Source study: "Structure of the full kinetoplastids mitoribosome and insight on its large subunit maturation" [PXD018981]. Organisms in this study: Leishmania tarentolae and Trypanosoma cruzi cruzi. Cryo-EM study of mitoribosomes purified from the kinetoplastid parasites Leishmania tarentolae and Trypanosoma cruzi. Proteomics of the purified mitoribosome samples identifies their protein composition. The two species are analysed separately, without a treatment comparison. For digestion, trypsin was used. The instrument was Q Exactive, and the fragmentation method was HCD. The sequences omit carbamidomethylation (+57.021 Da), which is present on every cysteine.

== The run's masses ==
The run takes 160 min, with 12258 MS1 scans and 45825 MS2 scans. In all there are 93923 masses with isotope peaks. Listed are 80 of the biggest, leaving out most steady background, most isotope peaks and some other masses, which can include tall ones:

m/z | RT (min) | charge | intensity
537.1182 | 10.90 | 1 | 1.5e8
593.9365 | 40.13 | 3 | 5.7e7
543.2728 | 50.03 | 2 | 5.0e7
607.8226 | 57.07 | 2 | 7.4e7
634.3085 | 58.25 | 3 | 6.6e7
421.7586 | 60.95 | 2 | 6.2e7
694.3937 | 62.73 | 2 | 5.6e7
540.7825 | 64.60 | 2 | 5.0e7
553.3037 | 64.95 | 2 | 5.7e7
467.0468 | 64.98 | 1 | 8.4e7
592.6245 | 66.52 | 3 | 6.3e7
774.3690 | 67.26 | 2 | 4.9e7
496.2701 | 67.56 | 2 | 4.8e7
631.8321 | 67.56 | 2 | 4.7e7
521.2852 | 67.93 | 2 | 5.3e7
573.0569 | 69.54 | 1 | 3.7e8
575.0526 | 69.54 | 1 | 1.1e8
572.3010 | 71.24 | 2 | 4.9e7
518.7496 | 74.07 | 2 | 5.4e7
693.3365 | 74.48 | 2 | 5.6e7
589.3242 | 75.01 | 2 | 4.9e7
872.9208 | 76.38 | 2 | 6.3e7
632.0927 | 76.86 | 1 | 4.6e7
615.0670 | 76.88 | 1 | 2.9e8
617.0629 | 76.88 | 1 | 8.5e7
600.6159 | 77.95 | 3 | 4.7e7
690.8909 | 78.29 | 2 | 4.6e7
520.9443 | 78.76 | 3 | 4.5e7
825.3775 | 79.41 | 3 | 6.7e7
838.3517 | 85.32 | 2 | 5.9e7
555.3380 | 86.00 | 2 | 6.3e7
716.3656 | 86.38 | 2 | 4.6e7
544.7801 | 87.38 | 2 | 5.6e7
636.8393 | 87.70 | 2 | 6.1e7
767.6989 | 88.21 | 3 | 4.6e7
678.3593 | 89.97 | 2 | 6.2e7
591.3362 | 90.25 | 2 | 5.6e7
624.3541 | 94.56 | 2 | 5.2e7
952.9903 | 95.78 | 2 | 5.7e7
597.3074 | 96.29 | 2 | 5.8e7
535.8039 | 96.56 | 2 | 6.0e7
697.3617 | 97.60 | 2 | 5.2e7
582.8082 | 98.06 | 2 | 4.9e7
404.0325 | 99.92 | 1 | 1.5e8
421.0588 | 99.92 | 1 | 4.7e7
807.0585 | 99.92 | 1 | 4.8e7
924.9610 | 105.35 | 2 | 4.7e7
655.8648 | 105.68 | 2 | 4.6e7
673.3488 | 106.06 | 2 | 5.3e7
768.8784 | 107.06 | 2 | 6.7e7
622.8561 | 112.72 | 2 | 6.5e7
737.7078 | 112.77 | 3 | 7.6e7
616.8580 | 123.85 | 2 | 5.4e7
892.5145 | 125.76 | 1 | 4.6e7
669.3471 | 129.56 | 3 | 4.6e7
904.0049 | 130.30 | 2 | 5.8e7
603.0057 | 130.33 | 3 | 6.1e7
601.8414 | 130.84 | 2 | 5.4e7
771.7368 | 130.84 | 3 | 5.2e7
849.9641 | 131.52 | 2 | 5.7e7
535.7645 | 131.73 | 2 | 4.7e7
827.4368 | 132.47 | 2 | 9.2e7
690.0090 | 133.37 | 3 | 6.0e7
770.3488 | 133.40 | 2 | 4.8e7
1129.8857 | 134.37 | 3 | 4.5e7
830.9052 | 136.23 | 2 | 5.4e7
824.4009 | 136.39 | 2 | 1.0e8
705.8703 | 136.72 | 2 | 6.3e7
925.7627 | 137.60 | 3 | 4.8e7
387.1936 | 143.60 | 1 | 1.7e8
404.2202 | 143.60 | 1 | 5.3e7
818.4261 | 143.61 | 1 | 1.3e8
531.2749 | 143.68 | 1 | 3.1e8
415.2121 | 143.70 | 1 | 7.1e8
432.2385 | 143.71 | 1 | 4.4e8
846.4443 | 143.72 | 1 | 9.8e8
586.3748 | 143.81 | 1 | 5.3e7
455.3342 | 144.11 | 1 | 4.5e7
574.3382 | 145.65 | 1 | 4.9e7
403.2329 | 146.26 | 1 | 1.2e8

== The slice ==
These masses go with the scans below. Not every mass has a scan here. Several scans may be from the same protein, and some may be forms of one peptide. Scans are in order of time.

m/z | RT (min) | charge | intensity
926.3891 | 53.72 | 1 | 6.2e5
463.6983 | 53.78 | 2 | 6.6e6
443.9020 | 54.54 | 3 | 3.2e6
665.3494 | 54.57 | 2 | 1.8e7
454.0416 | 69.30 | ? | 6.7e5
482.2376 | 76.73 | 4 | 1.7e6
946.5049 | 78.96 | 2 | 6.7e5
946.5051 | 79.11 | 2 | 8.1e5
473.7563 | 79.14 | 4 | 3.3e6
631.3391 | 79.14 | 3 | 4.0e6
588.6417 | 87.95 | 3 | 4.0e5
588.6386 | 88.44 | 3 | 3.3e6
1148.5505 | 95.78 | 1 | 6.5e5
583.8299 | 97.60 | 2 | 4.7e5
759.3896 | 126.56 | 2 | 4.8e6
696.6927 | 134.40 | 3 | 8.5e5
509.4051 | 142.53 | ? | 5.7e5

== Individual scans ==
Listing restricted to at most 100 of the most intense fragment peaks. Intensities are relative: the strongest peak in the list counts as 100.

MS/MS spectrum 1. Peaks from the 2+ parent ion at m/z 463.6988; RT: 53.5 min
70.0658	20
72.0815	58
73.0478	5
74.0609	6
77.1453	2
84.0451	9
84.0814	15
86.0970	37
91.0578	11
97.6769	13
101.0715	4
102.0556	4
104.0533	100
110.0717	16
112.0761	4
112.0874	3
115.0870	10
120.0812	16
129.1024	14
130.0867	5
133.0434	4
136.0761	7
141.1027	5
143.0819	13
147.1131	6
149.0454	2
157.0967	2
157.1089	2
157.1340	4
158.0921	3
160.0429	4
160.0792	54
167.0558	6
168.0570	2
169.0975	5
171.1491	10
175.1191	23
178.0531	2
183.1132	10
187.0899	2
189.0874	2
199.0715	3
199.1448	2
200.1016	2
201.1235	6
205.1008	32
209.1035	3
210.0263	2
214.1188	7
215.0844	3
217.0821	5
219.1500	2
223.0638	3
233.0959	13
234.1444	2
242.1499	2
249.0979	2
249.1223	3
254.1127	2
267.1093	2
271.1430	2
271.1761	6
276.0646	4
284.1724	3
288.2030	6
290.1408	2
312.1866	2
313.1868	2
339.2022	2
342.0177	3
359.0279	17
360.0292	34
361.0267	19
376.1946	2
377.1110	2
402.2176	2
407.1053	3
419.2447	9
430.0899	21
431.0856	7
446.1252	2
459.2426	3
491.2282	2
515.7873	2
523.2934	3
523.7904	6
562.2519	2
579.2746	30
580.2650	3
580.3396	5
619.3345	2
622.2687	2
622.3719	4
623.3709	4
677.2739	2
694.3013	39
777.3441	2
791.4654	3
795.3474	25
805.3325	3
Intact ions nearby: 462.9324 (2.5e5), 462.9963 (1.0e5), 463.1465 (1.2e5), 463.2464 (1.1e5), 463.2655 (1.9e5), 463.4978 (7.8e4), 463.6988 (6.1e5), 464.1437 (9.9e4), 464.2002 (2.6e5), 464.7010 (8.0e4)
Fragment matches:
  104.0533 immonium M
  694.3013 y(5)
  86.0970 immonium L/I
  205.1008 a(2)
  579.2746 y(4)
  795.3474 y(6)
  175.1191 y(1)
  233.0959 b(2)
  419.2447 y(3)
  74.0609 immonium T
  288.2030 y(2)
  271.1761 y(2)-NH3
  133.0434 immonium C(cam)
  158.0921 y(1)-NH3
  112.0874 immonium R-NH3
  407.1053 int. DCM
  215.0844 b(2)-H2O
  377.1110 int. TDC
  290.1408 y(4)++
  677.2739 y(5)-NH3
  402.2176 y(3)-NH3
  562.2519 y(4)-NH3
  777.3441 y(6)-H2O
  157.1089 y(1)-H2O
Proposed peptides:
1. MTDCMLR, probability 0.99
Protein: [acyl-carrier-protein] S-malonyltransferase (LtaPh_3535100, A0A640KTC9)

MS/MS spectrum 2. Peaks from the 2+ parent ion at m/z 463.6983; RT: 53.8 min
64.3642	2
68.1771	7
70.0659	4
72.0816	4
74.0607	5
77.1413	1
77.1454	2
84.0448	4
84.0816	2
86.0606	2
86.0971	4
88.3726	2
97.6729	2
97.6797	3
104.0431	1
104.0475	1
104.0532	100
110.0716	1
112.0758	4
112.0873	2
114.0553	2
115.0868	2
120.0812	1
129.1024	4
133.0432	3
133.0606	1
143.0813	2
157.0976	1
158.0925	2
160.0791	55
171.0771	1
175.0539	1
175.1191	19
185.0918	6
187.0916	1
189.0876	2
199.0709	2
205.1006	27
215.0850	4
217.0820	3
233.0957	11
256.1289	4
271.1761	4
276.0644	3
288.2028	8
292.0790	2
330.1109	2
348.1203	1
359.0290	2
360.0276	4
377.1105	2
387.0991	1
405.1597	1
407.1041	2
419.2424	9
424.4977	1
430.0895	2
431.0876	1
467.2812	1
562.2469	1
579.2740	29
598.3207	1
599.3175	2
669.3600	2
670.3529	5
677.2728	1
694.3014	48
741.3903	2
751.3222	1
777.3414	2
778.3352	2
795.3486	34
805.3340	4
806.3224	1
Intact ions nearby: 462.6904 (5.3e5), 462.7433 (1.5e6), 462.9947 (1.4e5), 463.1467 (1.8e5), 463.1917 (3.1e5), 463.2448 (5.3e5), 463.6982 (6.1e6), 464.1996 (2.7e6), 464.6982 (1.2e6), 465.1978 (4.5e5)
Same precursor as scan 1 and at about the same time. Recurring here: scan 1's b(2), y(1), y(2), y(3), y(4), y(5) and y(6).
Fragment matches:
  104.0532 immonium M
  694.3014 y(5)
  795.3486 y(6)
  579.2740 y(4)
  205.1006 a(2)
  175.1191 y(1)
  233.0957 b(2)
  419.2424 y(3)
  288.2028 y(2)
  74.0607 immonium T
  215.0850 b(2)-H2O
  86.0971 immonium L/I
  271.1761 y(2)-NH3
  276.0644 int. DC
  133.0432 immonium C(cam)
  217.0820 int. TD
  377.1105 int. TDC
  158.0925 y(1)-NH3
  189.0876 int. TD-CO
  407.1041 int. DCM
  112.0873 immonium R-NH3
  777.3414 y(6)-H2O
  330.1109 b(3)-H2O
  199.0709 int. TD-H2O
  292.0790 int. CM
  348.1203 b(3)
  562.2469 y(4)-NH3
  677.2728 y(5)-NH3
  405.1597 int. CML
Proposed peptides:
1. MTDCMLR, probability 0.99
Protein: [acyl-carrier-protein] S-malonyltransferase (LtaPh_3535100, A0A640KTC9)

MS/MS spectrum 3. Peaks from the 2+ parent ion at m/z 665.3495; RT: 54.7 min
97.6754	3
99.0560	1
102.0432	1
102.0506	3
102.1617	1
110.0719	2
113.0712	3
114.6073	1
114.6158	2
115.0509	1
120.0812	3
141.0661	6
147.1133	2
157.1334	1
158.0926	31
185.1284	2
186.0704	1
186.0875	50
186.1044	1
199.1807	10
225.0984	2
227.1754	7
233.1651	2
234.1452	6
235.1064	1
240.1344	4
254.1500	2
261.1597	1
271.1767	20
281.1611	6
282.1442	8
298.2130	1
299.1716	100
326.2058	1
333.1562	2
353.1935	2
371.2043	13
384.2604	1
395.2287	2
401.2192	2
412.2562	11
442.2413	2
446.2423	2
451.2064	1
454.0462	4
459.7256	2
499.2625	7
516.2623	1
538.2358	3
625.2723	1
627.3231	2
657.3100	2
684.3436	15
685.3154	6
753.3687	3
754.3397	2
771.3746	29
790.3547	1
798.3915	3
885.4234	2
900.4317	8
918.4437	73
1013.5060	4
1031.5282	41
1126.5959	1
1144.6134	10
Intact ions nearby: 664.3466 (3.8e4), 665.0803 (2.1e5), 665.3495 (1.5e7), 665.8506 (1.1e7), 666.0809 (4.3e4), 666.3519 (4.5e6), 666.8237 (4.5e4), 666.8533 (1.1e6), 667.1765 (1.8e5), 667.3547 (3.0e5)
Fragment matches:
  299.1716 b(3)
  918.4437 y(9)
  186.0875 b(2)
  1031.5282 y(10)
  158.0926 a(2)
  771.3746 y(8)
  271.1767 a(3)
  684.3436 y(7)
  371.2043 y(3)
  412.2562 b(4)
  199.1807 int. LI-CO
  1144.6134 y(11)
  900.4317 y(9)-H2O
  282.1442 b(3)-NH3
  499.2625 y(5)
  227.1754 int. LI
  281.1611 b(3)-H2O
  234.1452 y(2)
  753.3687 y(8)-H2O
  120.0812 immonium F
  110.0719 immonium H
  185.1284 int. AL
  627.3231 y(6)
  353.1935 y(3)-H2O
  459.7256 y(9)++
  442.2413 y(4)
  233.1651 int. IF-CO
  225.0984 int. HS
  395.2287 b(4)-NH3
  147.1133 y(1)
  298.2130 int. ALI
  261.1597 int. IF
  384.2604 a(4)
  516.2623 y(10)++
  1126.5959 y(11)-H2O
  235.1064 int. FS
  157.1334 int. AL-CO
Proposed peptides:
1. NALIFSGQGAHSK, probability 0.99
Protein: [acyl-carrier-protein] S-malonyltransferase (LtaPh_3535100, A0A640KTC9)

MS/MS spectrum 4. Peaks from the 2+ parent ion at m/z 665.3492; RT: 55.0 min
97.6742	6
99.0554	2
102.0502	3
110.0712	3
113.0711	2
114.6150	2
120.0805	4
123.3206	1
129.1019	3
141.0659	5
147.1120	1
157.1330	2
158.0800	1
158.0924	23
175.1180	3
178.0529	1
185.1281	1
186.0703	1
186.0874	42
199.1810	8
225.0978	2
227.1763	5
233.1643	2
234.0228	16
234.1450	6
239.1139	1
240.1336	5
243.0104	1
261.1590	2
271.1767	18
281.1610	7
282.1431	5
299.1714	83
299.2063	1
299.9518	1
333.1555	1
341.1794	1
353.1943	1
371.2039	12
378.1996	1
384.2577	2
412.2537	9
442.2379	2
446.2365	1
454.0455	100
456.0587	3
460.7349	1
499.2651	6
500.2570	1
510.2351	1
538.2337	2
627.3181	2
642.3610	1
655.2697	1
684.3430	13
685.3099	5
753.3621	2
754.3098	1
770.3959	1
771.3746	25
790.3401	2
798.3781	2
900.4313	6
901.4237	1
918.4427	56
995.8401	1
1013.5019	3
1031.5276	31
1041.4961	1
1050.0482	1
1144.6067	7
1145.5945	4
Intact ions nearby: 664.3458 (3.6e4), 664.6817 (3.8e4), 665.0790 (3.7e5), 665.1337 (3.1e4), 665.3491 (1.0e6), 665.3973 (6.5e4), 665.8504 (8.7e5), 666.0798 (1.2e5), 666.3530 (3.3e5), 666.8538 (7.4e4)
Same precursor as scan 3 and at about the same time. Shared peaks include scan 3's y(4), y(5), y(6), y(7), y(8), y(9), y(10) and y(11).
Fragment matches:
  299.1714 b(3)
  918.4427 y(9)
  186.0874 b(2)
  1031.5276 y(10)
  771.3746 y(8)
  158.0924 a(2)
  271.1767 a(3)
  684.3430 y(7)
  371.2039 y(3)
  412.2537 b(4)
  199.1810 int. LI-CO
  281.1610 b(3)-H2O
  1144.6067 y(11)
  234.1450 y(2)
  499.2651 y(5)
  900.4313 y(9)-H2O
  282.1431 b(3)-NH3
  227.1763 int. LI
  120.0805 immonium F
  129.1019 y(1)-H2O
  110.0712 immonium H
  384.2577 a(4)
  753.3621 y(8)-H2O
  225.0978 int. HS
  442.2379 y(4)
  233.1643 int. IF-CO
  627.3181 y(6)
  261.1590 int. IF
  157.1330 int. AL-CO
  901.4237 y(9)-NH3
  185.1281 int. AL
  353.1943 y(3)-H2O
  147.1120 y(1)
Proposed peptides:
1. NALIFSGQGAHSK, probability 0.99
Protein: [acyl-carrier-protein] S-malonyltransferase (LtaPh_3535100, A0A640KTC9)

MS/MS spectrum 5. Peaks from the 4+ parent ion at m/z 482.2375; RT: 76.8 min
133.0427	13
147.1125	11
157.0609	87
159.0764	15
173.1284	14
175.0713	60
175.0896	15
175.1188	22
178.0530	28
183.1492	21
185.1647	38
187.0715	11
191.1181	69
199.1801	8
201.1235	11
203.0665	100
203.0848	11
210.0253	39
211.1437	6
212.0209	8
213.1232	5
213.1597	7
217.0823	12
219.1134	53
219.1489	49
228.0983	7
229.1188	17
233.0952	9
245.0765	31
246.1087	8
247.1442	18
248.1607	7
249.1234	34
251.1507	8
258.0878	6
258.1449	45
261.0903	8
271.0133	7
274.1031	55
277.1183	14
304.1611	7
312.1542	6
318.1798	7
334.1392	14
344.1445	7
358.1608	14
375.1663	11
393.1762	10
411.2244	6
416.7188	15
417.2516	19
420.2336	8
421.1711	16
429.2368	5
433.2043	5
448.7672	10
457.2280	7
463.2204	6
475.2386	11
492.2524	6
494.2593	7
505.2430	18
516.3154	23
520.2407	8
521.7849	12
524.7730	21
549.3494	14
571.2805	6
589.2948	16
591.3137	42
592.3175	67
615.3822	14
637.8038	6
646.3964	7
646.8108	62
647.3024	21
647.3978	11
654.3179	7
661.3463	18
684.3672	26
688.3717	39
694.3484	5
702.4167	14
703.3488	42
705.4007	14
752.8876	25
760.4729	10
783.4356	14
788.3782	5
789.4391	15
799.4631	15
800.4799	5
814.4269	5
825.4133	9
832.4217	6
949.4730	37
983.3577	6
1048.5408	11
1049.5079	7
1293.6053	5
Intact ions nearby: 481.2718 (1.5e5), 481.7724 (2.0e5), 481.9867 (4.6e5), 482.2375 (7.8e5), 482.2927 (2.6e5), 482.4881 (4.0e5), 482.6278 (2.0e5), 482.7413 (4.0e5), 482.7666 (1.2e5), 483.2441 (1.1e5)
Fragment matches:
  203.0665 b(2)
  646.8108 y(10)++
  175.0713 a(2)
  274.1031 b(3)
  703.3488 y(11)++
  949.4730 y(7)
  752.8876 y(12)++
  524.7730 y(8)++
  505.2430 y(4)
  661.3463 y(5)
  589.2948 y(9)++
  421.1711 b(4)
  789.4391 y(6)
  358.1608 int. IDE
  334.1392 int. DAF
  133.0427 immonium C(cam)
  147.1125 y(1)
  475.2386 y(7)++
  1048.5408 y(8)
  393.1762 a(4)
  246.1087 a(3)
  520.2407 b(5)
  318.1798 int. AFV
  248.1607 y(2)
  344.1445 int. DEV
  457.2280 int. VIDE
  637.8038 y(10)-H2O++
  694.3484 y(11)-H2O++
Proposed peptides:
1. SDAFVIDEVCKRPCTK as its M+1 isotope, probability 0.99
Protein: [acyl-carrier-protein] S-malonyltransferase (LtaPh_3535100, A0A640KTC9)

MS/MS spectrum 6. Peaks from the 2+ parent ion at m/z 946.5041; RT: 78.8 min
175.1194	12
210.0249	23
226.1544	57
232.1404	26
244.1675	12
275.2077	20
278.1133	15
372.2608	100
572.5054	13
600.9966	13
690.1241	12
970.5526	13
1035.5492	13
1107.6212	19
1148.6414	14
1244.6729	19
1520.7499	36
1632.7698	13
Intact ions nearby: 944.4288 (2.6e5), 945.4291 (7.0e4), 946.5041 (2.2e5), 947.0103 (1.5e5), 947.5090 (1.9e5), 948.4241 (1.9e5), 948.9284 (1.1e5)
Fragment matches:
  372.2608 y(3)
  226.1544 int. PK
  1520.7499 b(13)
  275.2077 y(2)
  1107.6212 y(9)
  1244.6729 y(10)
  278.1133 b(2)
  970.5526 y(8)
  1035.5492 b(9)
Proposed peptides:
1. NYGLSLHHIIQEDPKK, probability 0.99
Protein: [acyl-carrier-protein] S-malonyltransferase (LtaPh_3535100, A0A640KTC9)

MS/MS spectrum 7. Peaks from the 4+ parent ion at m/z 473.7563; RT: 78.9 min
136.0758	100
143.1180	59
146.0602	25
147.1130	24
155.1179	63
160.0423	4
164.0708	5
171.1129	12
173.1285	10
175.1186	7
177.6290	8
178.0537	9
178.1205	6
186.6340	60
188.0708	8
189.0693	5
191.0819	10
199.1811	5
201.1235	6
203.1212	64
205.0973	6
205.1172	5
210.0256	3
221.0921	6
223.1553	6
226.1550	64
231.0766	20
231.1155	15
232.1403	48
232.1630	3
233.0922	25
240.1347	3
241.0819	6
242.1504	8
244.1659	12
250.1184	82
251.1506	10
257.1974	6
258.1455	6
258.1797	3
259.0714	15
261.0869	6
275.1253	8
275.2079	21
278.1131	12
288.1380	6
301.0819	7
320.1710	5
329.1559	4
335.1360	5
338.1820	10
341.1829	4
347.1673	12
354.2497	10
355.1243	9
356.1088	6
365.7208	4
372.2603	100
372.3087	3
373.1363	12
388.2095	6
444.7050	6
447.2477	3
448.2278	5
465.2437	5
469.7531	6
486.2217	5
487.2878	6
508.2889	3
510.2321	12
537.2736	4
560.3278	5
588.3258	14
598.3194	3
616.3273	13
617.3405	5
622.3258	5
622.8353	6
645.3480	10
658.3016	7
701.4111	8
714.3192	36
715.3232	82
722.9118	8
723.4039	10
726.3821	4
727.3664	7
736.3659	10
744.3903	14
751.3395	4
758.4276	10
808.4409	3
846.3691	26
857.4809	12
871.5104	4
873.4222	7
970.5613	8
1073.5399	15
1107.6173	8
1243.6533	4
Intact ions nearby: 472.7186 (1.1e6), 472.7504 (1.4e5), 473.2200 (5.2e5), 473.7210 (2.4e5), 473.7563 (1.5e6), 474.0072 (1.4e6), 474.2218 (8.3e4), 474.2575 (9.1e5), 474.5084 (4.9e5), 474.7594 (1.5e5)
Same neutral mass as scan 6, in a different charge state and at about the same time. The peaks in common include that scan's b(2), y(2), y(3), y(8) and y(9).
Fragment matches:
  372.2603 y(3)
  136.0758 immonium Y
  250.1184 a(2)
  186.6340 y(3)++
  147.1130 y(1)
  275.2079 y(2)
  744.3903 y(6)
  616.3273 y(5)
  373.1363 int. QED
  278.1131 b(2)
  857.4809 y(7)
  354.2497 y(3)-H2O
  338.1820 int. SLH
  355.1243 int. QED-H2O
  1107.6173 y(9)
  970.5613 y(8)
  727.3664 y(6)-NH3
  388.2095 int. LHH
  257.1974 y(2)-H2O
  487.2878 y(4)
  261.0869 b(2)-NH3
  258.1455 int. GLS
  178.1205 y(3)-NH3++
  622.8353 y(10)++
  320.1710 int. SLH-H2O
  486.2217 int. IQED
  335.1360 b(3)
  341.1829 int. DPK
  726.3821 y(6)-H2O
  598.3194 y(5)-H2O
  240.1347 int. GLS-H2O
  258.1797 y(2)-NH3
Proposed peptides:
1. NYGLSLHHIIQEDPKK, probability 0.99
Protein: [acyl-carrier-protein] S-malonyltransferase (LtaPh_3535100, A0A640KTC9)

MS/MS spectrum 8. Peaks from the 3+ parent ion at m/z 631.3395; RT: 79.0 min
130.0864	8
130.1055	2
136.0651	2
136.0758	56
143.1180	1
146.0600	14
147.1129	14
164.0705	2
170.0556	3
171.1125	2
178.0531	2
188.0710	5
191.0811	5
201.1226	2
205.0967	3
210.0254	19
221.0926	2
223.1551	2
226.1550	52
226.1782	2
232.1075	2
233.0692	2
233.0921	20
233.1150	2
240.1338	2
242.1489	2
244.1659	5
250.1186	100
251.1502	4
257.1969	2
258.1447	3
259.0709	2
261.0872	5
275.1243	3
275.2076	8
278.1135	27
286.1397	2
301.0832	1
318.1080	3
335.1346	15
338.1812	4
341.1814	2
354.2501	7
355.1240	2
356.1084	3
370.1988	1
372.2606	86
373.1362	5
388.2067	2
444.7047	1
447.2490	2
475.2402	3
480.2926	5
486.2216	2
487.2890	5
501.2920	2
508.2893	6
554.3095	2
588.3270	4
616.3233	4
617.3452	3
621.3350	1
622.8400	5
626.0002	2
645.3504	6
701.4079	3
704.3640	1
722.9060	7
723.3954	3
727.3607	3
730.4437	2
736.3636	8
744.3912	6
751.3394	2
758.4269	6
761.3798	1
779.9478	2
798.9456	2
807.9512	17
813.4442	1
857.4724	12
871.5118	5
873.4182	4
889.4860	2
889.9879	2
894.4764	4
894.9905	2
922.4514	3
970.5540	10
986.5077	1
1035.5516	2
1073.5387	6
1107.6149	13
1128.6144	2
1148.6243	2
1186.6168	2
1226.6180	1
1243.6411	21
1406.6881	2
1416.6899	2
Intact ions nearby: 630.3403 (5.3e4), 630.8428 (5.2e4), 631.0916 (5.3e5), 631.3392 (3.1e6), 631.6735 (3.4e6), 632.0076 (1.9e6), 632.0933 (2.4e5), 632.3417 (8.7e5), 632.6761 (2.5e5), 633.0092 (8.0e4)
Same neutral mass as scan 7, at another charge and at about the same time. Recurring here: that scan's y(2), y(3), y(4), y(6), y(7), y(8), y(9) and y(10)++.
Fragment matches:
  250.1186 a(2)
  372.2606 y(3)
  136.0758 immonium Y
  226.1550 int. PK
  278.1135 b(2)
  807.9512 y(14)++
  335.1346 b(3)
  147.1129 y(1)
  1107.6149 y(9)
  857.4724 y(7)
  970.5540 y(8)
  130.0864 y(1)-NH3
  275.2076 y(2)
  354.2501 y(3)-H2O
  722.9060 y(12)++
  744.3912 y(6)
  261.0872 b(2)-NH3
  487.2890 y(4)
  373.1362 int. QED
  622.8400 y(10)++
  251.1502 int. LH
  338.1812 int. SLH
  475.2402 int. SLHH
  258.1447 int. GLS
  318.1080 b(3)-NH3
  275.1243 int. HH
  922.4514 b(8)
  727.3607 y(6)-NH3
  223.1551 int. LH-CO
  201.1226 int. LS
  257.1969 y(2)-H2O
  388.2067 int. LHH
  240.1338 int. GLS-H2O
  355.1240 int. QED-H2O
  798.9456 y(14)-H2O++
  501.2920 int. LHHI
  889.9879 y(15)++ M+1
  341.1814 int. DPK
  171.1125 int. GL
  221.0926 int. YG
  1148.6243 b(10)
  242.1489 int. IQ
  486.2216 int. IQED
  554.3095 y(9)++
  889.4860 y(15)++
  143.1180 int. GL-CO
Proposed peptides:
1. NYGLSLHHIIQEDPKK, probability 0.99
Protein: [acyl-carrier-protein] S-malonyltransferase (LtaPh_3535100, A0A640KTC9)

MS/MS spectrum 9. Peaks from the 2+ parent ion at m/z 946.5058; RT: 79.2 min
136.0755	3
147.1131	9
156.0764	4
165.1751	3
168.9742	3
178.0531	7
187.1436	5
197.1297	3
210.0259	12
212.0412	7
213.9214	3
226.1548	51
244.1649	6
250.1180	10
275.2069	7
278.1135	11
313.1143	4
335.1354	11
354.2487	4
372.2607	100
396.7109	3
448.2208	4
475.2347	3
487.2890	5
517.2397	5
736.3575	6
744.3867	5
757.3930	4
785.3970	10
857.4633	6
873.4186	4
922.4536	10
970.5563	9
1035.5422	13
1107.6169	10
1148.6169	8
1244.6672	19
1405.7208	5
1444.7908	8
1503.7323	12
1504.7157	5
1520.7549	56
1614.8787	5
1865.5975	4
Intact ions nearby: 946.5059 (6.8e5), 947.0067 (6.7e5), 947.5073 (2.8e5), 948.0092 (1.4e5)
Same neutral mass as scan 8, in a different charge state and at about the same time. Recurring here: that scan's y(1), y(2), y(3), y(4), y(6), y(7), y(8) and y(9).
Fragment matches:
  372.2607 y(3)
  1520.7549 b(13)
  226.1548 int. PK
  1244.6672 y(10)
  1035.5422 b(9)
  1503.7323 b(13)-NH3
  278.1135 b(2)
  335.1354 b(3)
  922.4536 b(8)
  1107.6169 y(9)
  785.3970 b(7)
  250.1180 a(2)
  147.1131 y(1)
  970.5563 y(8)
  1148.6169 b(10)
  1444.7908 y(12)
  275.2069 y(2)
  857.4633 y(7)
  517.2397 b(5)-H2O
  1405.7208 b(12)
  744.3867 y(6)
  1614.8787 y(14)
  487.2890 y(4)
  448.2208 b(4)
  354.2487 y(3)-H2O
  136.0755 immonium Y
Proposed peptides:
1. NYGLSLHHIIQEDPKK, probability 0.99
Protein: [acyl-carrier-protein] S-malonyltransferase (LtaPh_3535100, A0A640KTC9)

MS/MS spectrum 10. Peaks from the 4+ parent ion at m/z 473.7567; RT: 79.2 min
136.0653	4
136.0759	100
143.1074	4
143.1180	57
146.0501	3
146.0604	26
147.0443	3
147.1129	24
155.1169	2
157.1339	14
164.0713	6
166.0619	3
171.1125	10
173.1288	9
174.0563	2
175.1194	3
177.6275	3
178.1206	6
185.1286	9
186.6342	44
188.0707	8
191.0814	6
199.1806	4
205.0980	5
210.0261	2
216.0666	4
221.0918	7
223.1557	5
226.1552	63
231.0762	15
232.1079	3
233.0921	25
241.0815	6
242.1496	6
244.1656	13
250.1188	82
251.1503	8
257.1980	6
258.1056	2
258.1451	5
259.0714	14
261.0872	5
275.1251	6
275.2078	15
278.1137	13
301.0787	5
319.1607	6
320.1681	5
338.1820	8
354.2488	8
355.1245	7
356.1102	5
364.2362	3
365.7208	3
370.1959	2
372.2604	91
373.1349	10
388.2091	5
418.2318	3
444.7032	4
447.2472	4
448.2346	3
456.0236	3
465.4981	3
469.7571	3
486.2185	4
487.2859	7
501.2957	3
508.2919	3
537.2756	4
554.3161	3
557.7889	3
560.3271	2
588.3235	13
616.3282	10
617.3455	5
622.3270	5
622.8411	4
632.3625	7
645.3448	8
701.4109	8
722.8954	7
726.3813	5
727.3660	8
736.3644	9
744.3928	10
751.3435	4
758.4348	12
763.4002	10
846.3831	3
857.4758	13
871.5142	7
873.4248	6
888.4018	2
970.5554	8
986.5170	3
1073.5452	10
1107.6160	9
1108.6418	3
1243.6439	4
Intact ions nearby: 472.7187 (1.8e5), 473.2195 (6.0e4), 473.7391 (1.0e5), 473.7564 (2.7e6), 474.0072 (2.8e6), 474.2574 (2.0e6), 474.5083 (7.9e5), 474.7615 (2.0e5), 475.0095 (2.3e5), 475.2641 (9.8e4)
Same neutral mass as scan 9, in a different charge state and at about the same time. Shared peaks include scan 9's y(1), y(2), y(3), y(4), y(6), y(7), y(8) and y(9).
Fragment matches:
  136.0759 immonium Y
  372.2604 y(3)
  250.1188 a(2)
  226.1552 int. PK
  143.1180 int. GL-CO
  186.6342 y(3)++
  147.1129 y(1)
  275.2078 y(2)
  278.1137 b(2)
  857.4758 y(7)
  616.3282 y(5)
  171.1125 int. GL
  373.1349 int. QED
  744.3928 y(6)
  1107.6160 y(9)
  251.1503 int. LH
  727.3660 y(6)-NH3
  338.1820 int. SLH
  354.2488 y(3)-H2O
  970.5554 y(8)
  487.2859 y(4)
  221.0918 int. YG
  355.1245 int. QED-H2O
  722.8954 y(12)++
  275.1251 int. HH
  242.1496 int. IQ
  257.1980 y(2)-H2O
  178.1206 y(3)-NH3++
  261.0872 b(2)-NH3
  726.3813 y(6)-H2O
  388.2091 int. LHH
  258.1451 int. GLS
  223.1557 int. LH-CO
  486.2185 int. IQED
  622.8411 y(10)++
  554.3161 y(9)++
  501.2957 int. LHHI
  364.2362 int. HII
Proposed peptides:
1. NYGLSLHHIIQEDPKK, probability 0.99
Protein: [acyl-carrier-protein] S-malonyltransferase (LtaPh_3535100, A0A640KTC9)

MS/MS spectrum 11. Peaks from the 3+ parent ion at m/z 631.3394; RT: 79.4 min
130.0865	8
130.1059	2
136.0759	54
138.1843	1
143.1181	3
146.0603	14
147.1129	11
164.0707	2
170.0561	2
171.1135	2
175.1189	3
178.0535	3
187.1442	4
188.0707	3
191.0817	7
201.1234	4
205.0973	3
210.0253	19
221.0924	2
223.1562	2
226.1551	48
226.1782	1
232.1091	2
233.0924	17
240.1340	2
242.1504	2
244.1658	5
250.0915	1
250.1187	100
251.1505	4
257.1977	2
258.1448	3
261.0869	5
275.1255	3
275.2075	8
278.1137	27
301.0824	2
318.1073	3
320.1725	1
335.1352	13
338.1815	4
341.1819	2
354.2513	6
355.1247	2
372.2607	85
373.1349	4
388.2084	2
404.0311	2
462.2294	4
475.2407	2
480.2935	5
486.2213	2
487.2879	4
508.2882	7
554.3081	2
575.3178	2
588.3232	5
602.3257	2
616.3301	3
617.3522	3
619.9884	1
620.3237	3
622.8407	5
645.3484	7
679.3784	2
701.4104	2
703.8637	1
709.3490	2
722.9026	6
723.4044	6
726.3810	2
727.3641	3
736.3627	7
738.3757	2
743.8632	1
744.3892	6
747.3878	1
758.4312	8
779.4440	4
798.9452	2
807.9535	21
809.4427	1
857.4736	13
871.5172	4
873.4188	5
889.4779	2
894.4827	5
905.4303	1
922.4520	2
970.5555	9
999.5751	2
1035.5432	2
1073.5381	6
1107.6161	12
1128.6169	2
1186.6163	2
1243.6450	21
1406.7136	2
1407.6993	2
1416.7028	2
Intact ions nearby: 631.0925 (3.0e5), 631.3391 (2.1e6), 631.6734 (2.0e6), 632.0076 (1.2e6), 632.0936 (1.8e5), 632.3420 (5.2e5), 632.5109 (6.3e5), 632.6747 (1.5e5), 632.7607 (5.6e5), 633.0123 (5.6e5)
The same neutral mass as scan 7, at another charge and at about the same time. The peaks in common include that scan's y(3), y(4), y(5), y(6), y(7), y(8), y(9) and y(10)++.
Fragment matches:
  250.1187 a(2)
  372.2607 y(3)
  136.0759 immonium Y
  226.1551 int. PK
  278.1137 b(2)
  807.9535 y(14)++
  335.1352 b(3)
  857.4736 y(7)
  1107.6161 y(9)
  147.1129 y(1)
  970.5555 y(8)
  275.2075 y(2)
  130.0865 y(1)-NH3
  723.4044 y(12)++ M+1
  354.2513 y(3)-H2O
  722.9026 y(12)++
  744.3892 y(6)
  261.0869 b(2)-NH3
  622.8407 y(10)++
  373.1349 int. QED
  251.1505 int. LH
  487.2879 y(4)
  338.1815 int. SLH
  201.1234 int. LS
  779.4440 y(13)++
  258.1448 int. GLS
  616.3301 y(5)
  318.1073 b(3)-NH3
  143.1181 int. GL-CO
  727.3641 y(6)-NH3
  275.1255 int. HH
  889.4779 y(15)++
  475.2407 int. SLHH
  388.2084 int. LHH
  355.1247 int. QED-H2O
  726.3810 y(6)-H2O
  486.2213 int. IQED
  242.1504 int. IQ
  1035.5432 b(9)
  223.1562 int. LH-CO
  341.1819 int. DPK
  922.4520 b(8)
  679.3784 y(11)++
  257.1977 y(2)-H2O
  171.1135 int. GL
  240.1340 int. GLS-H2O
  554.3081 y(9)++
  798.9452 y(14)-H2O++
  221.0924 int. YG
  905.4303 b(8)-NH3
  320.1725 int. SLH-H2O
Proposed peptides:
1. NYGLSLHHIIQEDPKK, probability 0.99
Protein: [acyl-carrier-protein] S-malonyltransferase (LtaPh_3535100, A0A640KTC9)

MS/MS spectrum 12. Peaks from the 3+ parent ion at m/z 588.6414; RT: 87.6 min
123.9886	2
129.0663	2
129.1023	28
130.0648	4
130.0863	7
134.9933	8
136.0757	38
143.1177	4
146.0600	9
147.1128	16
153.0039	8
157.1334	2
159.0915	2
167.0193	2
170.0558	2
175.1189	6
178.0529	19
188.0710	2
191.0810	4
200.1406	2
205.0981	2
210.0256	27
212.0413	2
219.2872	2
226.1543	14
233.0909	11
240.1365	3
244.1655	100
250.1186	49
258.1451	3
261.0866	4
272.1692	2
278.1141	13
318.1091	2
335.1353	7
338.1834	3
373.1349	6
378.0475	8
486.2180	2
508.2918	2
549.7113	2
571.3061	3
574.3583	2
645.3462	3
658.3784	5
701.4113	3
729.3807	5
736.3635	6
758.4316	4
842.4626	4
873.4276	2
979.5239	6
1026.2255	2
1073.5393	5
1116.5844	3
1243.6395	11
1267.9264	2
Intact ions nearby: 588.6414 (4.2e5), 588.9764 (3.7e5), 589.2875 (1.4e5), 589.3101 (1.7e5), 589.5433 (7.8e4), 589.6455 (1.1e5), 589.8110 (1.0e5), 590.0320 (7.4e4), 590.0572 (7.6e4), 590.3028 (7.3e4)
Compared with scan 6, this peptide measures about 128.09 Da lighter. The peaks in common include that scan's b(2). Shifted by that mass: scan 6's y(2) to 147.1128 (y(1) here), y(3) to 244.1655 (y(2) here), y(8) to 842.4626 (y(7) here), y(9) to 979.5239 (y(8) here), y(10) to 1116.5844 (y(9) here).
Fragment matches:
  244.1655 y(2)
  250.1186 a(2)
  136.0757 immonium Y
  129.1023 y(1)-H2O
  147.1128 y(1)
  226.1543 y(2)-H2O
  278.1141 b(2)
  335.1353 b(3)
  130.0863 y(1)-NH3
  373.1349 int. QED
  979.5239 y(8)
  729.3807 y(6)
  261.0866 b(2)-NH3
  842.4626 y(7)
  1116.5844 y(9)
  240.1365 int. GLS-H2O
  258.1451 int. GLS
  338.1834 int. SLH
  486.2180 int. IQED
  318.1091 b(3)-NH3
Proposed peptides:
1. NYGLSLHHIIQEDPK, probability 0.99
Protein: [acyl-carrier-protein] S-malonyltransferase (LtaPh_3535100, A0A640KTC9)

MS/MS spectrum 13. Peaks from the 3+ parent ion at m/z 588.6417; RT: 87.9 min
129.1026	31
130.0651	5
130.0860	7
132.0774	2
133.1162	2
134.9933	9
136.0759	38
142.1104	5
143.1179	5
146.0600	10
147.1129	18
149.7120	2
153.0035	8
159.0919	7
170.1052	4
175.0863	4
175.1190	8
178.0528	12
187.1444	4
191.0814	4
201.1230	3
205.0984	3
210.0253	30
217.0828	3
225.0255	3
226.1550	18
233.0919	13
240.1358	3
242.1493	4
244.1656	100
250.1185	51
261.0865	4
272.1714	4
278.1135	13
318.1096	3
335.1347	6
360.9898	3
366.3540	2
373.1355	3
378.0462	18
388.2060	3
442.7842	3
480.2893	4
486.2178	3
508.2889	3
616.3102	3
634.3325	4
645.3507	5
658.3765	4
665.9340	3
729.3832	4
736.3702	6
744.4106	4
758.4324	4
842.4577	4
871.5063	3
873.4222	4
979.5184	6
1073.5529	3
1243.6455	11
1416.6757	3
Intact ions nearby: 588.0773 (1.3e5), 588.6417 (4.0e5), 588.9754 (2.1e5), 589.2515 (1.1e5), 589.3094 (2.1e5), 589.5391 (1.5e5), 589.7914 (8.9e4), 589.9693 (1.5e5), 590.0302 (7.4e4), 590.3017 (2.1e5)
The same precursor as scan 12 and at about the same time. Shared peaks include that scan's b(2), b(3), y(1), y(2), y(6), y(7) and y(8).
Fragment matches:
  244.1656 y(2)
  250.1185 a(2)
  136.0759 immonium Y
  129.1026 y(1)-H2O
  147.1129 y(1)
  226.1550 y(2)-H2O
  278.1135 b(2)
  130.0860 y(1)-NH3
  979.5184 y(8)
  335.1347 b(3)
  842.4577 y(7)
  261.0865 b(2)-NH3
  242.1493 int. IQ
  729.3832 y(6)
  318.1096 b(3)-NH3
  373.1355 int. QED
  486.2178 int. IQED
  388.2060 int. LHH
  201.1230 int. LS
Proposed peptides:
1. NYGLSLHHIIQEDPK, probability 0.99
Protein: [acyl-carrier-protein] S-malonyltransferase (LtaPh_3535100, A0A640KTC9)

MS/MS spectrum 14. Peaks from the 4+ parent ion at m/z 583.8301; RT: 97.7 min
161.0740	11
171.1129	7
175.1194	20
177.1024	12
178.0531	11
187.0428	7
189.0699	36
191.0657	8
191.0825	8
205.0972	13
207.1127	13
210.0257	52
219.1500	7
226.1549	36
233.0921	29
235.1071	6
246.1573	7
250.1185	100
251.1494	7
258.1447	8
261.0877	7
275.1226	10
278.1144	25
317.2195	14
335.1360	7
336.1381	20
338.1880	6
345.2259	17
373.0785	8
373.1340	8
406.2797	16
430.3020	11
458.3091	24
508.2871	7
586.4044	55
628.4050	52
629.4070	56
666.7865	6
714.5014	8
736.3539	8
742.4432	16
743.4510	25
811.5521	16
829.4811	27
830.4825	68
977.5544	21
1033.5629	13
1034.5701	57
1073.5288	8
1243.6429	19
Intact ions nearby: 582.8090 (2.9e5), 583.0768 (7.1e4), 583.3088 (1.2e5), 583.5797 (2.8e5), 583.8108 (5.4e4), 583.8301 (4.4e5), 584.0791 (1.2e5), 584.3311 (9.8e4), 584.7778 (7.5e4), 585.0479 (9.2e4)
Fragment matches:
  250.1185 a(2)
  1034.5701 b(18)-H2O++
  586.4044 y(5)
  278.1144 b(2)
  458.3091 y(4)
  175.1194 y(1)
  345.2259 y(3)
  811.5521 y(7)
  406.2797 y(7)++
  258.1447 int. GLS
  714.5014 y(6)
  373.1340 int. QED
  261.0877 b(2)-NH3
  335.1360 b(3)
  246.1573 y(2)
Proposed peptides:
1. NYGLSLHHIIQEDPKKIVAR as its M+1 isotope, probability 0.90
Protein: [acyl-carrier-protein] S-malonyltransferase (LtaPh_3535100, A0A640KTC9)

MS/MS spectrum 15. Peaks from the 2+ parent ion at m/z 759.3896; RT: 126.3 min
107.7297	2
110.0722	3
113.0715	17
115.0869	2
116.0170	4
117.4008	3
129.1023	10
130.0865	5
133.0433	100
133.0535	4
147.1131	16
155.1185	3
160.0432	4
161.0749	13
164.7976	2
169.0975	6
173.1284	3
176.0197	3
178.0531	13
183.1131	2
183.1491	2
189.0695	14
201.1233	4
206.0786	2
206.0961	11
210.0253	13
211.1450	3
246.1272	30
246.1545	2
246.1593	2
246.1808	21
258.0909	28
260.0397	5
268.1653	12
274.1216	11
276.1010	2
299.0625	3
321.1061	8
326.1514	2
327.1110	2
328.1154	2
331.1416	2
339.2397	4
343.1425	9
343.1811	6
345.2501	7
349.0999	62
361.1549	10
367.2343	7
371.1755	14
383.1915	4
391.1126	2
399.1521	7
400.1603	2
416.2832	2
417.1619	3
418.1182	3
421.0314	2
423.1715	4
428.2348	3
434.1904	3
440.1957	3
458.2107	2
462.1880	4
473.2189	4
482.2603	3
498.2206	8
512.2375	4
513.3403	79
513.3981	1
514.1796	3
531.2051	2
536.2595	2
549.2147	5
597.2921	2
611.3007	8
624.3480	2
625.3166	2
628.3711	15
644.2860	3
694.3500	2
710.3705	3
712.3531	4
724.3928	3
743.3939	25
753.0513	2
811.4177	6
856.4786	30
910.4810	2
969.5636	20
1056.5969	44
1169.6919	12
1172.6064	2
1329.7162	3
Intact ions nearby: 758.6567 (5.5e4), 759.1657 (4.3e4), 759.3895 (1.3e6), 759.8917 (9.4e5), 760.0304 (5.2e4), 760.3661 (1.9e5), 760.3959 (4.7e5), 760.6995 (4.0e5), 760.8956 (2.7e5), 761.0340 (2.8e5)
Fragment matches:
  133.0433 immonium C(cam)
  513.3403 y(5)
  349.0999 b(3)
  1056.5969 y(10)
  246.1272 int. CL-CO
  856.4786 y(8)
  743.3939 y(7)
  246.1808 y(2)
  969.5636 y(9)
  147.1131 y(1)
  628.3711 y(6)
  189.0695 b(2)
  161.0749 a(2)
  268.1653 int. PAV
  274.1216 int. CL
  129.1023 y(1)-H2O
  361.1549 int. CLS
  343.1425 int. CLS-H2O
  321.1061 a(3)
  367.2343 int. PAVV
  345.2501 y(3)
  399.1521 int. DDPA
  169.0975 int. PA
  130.0865 y(1)-NH3
  549.2147 b(5)
  201.1233 int. LS
  462.1880 b(4)
  383.1915 int. DPAV
  173.1284 int. LS-CO
  434.1904 a(4)
  1329.7162 y(12)
  644.2860 b(6)-H2O
  183.1131 int. LS-H2O
  531.2051 b(5)-H2O
  328.1154 int. DDP
  416.2832 y(4)
Proposed peptides:
1. GMCLSLLDDPAVVK, probability 0.99
Protein: [acyl-carrier-protein] S-malonyltransferase (LtaPh_3535100, A0A640KTC9)

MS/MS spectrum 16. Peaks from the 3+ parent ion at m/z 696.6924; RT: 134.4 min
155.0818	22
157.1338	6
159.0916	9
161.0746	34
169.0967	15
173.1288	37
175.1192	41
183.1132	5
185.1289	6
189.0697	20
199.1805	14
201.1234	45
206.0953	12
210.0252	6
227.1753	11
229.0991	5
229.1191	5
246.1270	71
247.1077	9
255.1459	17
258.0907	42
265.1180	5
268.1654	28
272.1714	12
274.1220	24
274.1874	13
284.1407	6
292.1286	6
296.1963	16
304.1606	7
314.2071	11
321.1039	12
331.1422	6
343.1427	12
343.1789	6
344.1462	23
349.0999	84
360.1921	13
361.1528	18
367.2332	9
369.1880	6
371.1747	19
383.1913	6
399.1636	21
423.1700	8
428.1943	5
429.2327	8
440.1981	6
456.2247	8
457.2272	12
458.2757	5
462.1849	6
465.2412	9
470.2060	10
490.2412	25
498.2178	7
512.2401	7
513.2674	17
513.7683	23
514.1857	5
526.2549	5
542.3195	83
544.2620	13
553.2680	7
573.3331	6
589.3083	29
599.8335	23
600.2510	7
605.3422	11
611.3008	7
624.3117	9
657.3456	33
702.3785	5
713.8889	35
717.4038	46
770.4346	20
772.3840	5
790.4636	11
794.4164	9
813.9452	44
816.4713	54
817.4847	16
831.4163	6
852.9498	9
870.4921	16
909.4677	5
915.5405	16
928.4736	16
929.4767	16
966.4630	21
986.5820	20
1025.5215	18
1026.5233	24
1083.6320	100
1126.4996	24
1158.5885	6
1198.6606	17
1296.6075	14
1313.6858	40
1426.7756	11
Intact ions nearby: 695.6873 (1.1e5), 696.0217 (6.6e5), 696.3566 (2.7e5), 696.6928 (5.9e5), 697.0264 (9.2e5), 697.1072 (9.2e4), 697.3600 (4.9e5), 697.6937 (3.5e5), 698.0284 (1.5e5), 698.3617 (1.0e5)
Relative to scan 15, the neutral mass is about 570.29 Da heavier. The peaks in common include scan 15's b(2), b(3) and b(4). Moved by the same mass: that scan's y(1) to 717.4038 (y(5) here), y(2) to 816.4713 (y(6) here), y(3) to 915.5405 (y(7) here), y(4) to 986.5820 (y(8) here), y(5) to 1083.6320 (y(9) here).
Fragment matches:
  1083.6320 y(9)
  349.0999 b(3)
  542.3195 y(9)++
  246.1270 int. CL-CO
  816.4713 y(6)
  717.4038 y(5)
  201.1234 int. LS
  813.9452 y(14)++
  175.1192 y(1)
  1313.6858 y(11)
  173.1288 int. LS-CO
  713.8889 y(12)++
  161.0746 a(2)
  657.3456 y(11)++
  589.3083 y(4)
  268.1654 int. PAV
  490.2412 y(3)
  274.1220 int. CL
  344.1462 int. LDD
  599.8335 y(10)++
  770.4346 y(13)++
  189.0697 b(2)
  986.5820 y(8)
  361.1528 int. CLS
  1198.6606 y(10)
  915.5405 y(7)
  296.1963 int. LSL-H2O
  870.4921 y(15)++
  169.0967 int. PA
  199.1805 int. LL-CO
  343.1427 int. CLS-H2O
  321.1039 a(3)
  457.2272 int. LLDD
  314.2071 int. LSL
  1426.7756 y(12)
  227.1753 int. LL
  159.0916 immonium W
  367.2332 int. PAVV
  429.2327 int. SLLD
  304.1606 y(2)
  383.1913 int. DPAV
  462.1849 b(4)
  183.1132 int. LS-H2O
  458.2757 y(7)++
  229.1191 int. LD
Proposed peptides:
1. GMCLSLLDDPAVVKVWER, probability 0.99
Protein: [acyl-carrier-protein] S-malonyltransferase (LtaPh_3535100, A0A640KTC9)

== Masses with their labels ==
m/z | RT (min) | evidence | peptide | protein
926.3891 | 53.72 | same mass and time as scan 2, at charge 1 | MTDCMLR | [acyl-carrier-protein] S-malonyltransferase (A0A640KTC9)
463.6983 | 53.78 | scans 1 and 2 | MTDCMLR | [acyl-carrier-protein] S-malonyltransferase (A0A640KTC9)
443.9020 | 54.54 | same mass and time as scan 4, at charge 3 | NALIFSGQGAHSK | [acyl-carrier-protein] S-malonyltransferase (A0A640KTC9)
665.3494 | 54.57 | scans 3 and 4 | NALIFSGQGAHSK | [acyl-carrier-protein] S-malonyltransferase (A0A640KTC9)
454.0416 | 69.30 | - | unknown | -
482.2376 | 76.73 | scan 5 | SDAFVIDEVCKRPCTK as its M+1 isotope | [acyl-carrier-protein] S-malonyltransferase (A0A640KTC9)
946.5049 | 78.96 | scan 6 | NYGLSLHHIIQEDPKK | [acyl-carrier-protein] S-malonyltransferase (A0A640KTC9)
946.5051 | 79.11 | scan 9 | NYGLSLHHIIQEDPKK | [acyl-carrier-protein] S-malonyltransferase (A0A640KTC9)
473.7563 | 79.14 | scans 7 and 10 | NYGLSLHHIIQEDPKK | [acyl-carrier-protein] S-malonyltransferase (A0A640KTC9)
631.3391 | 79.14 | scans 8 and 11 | NYGLSLHHIIQEDPKK | [acyl-carrier-protein] S-malonyltransferase (A0A640KTC9)
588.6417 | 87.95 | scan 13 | NYGLSLHHIIQEDPK | [acyl-carrier-protein] S-malonyltransferase (A0A640KTC9)
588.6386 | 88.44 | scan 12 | NYGLSLHHIIQEDPK | [acyl-carrier-protein] S-malonyltransferase (A0A640KTC9)
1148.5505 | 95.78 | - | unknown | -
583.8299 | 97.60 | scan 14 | NYGLSLHHIIQEDPKKIVAR as its M+1 isotope | [acyl-carrier-protein] S-malonyltransferase (A0A640KTC9)
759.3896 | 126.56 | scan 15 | GMCLSLLDDPAVVK | [acyl-carrier-protein] S-malonyltransferase (A0A640KTC9)
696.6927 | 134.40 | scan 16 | GMCLSLLDDPAVVKVWER | [acyl-carrier-protein] S-malonyltransferase (A0A640KTC9)
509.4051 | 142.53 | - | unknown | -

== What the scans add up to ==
- Scans 1, 2, 3, 4, 5, 6, 7, 8, 9, 10, 11, 12, 13, 14, 15 and 16: 8 peptides of [acyl-carrier-protein] S-malonyltransferase (LtaPh_3535100, A0A640KTC9). These scans cover residues 3-76 of its 532 residues.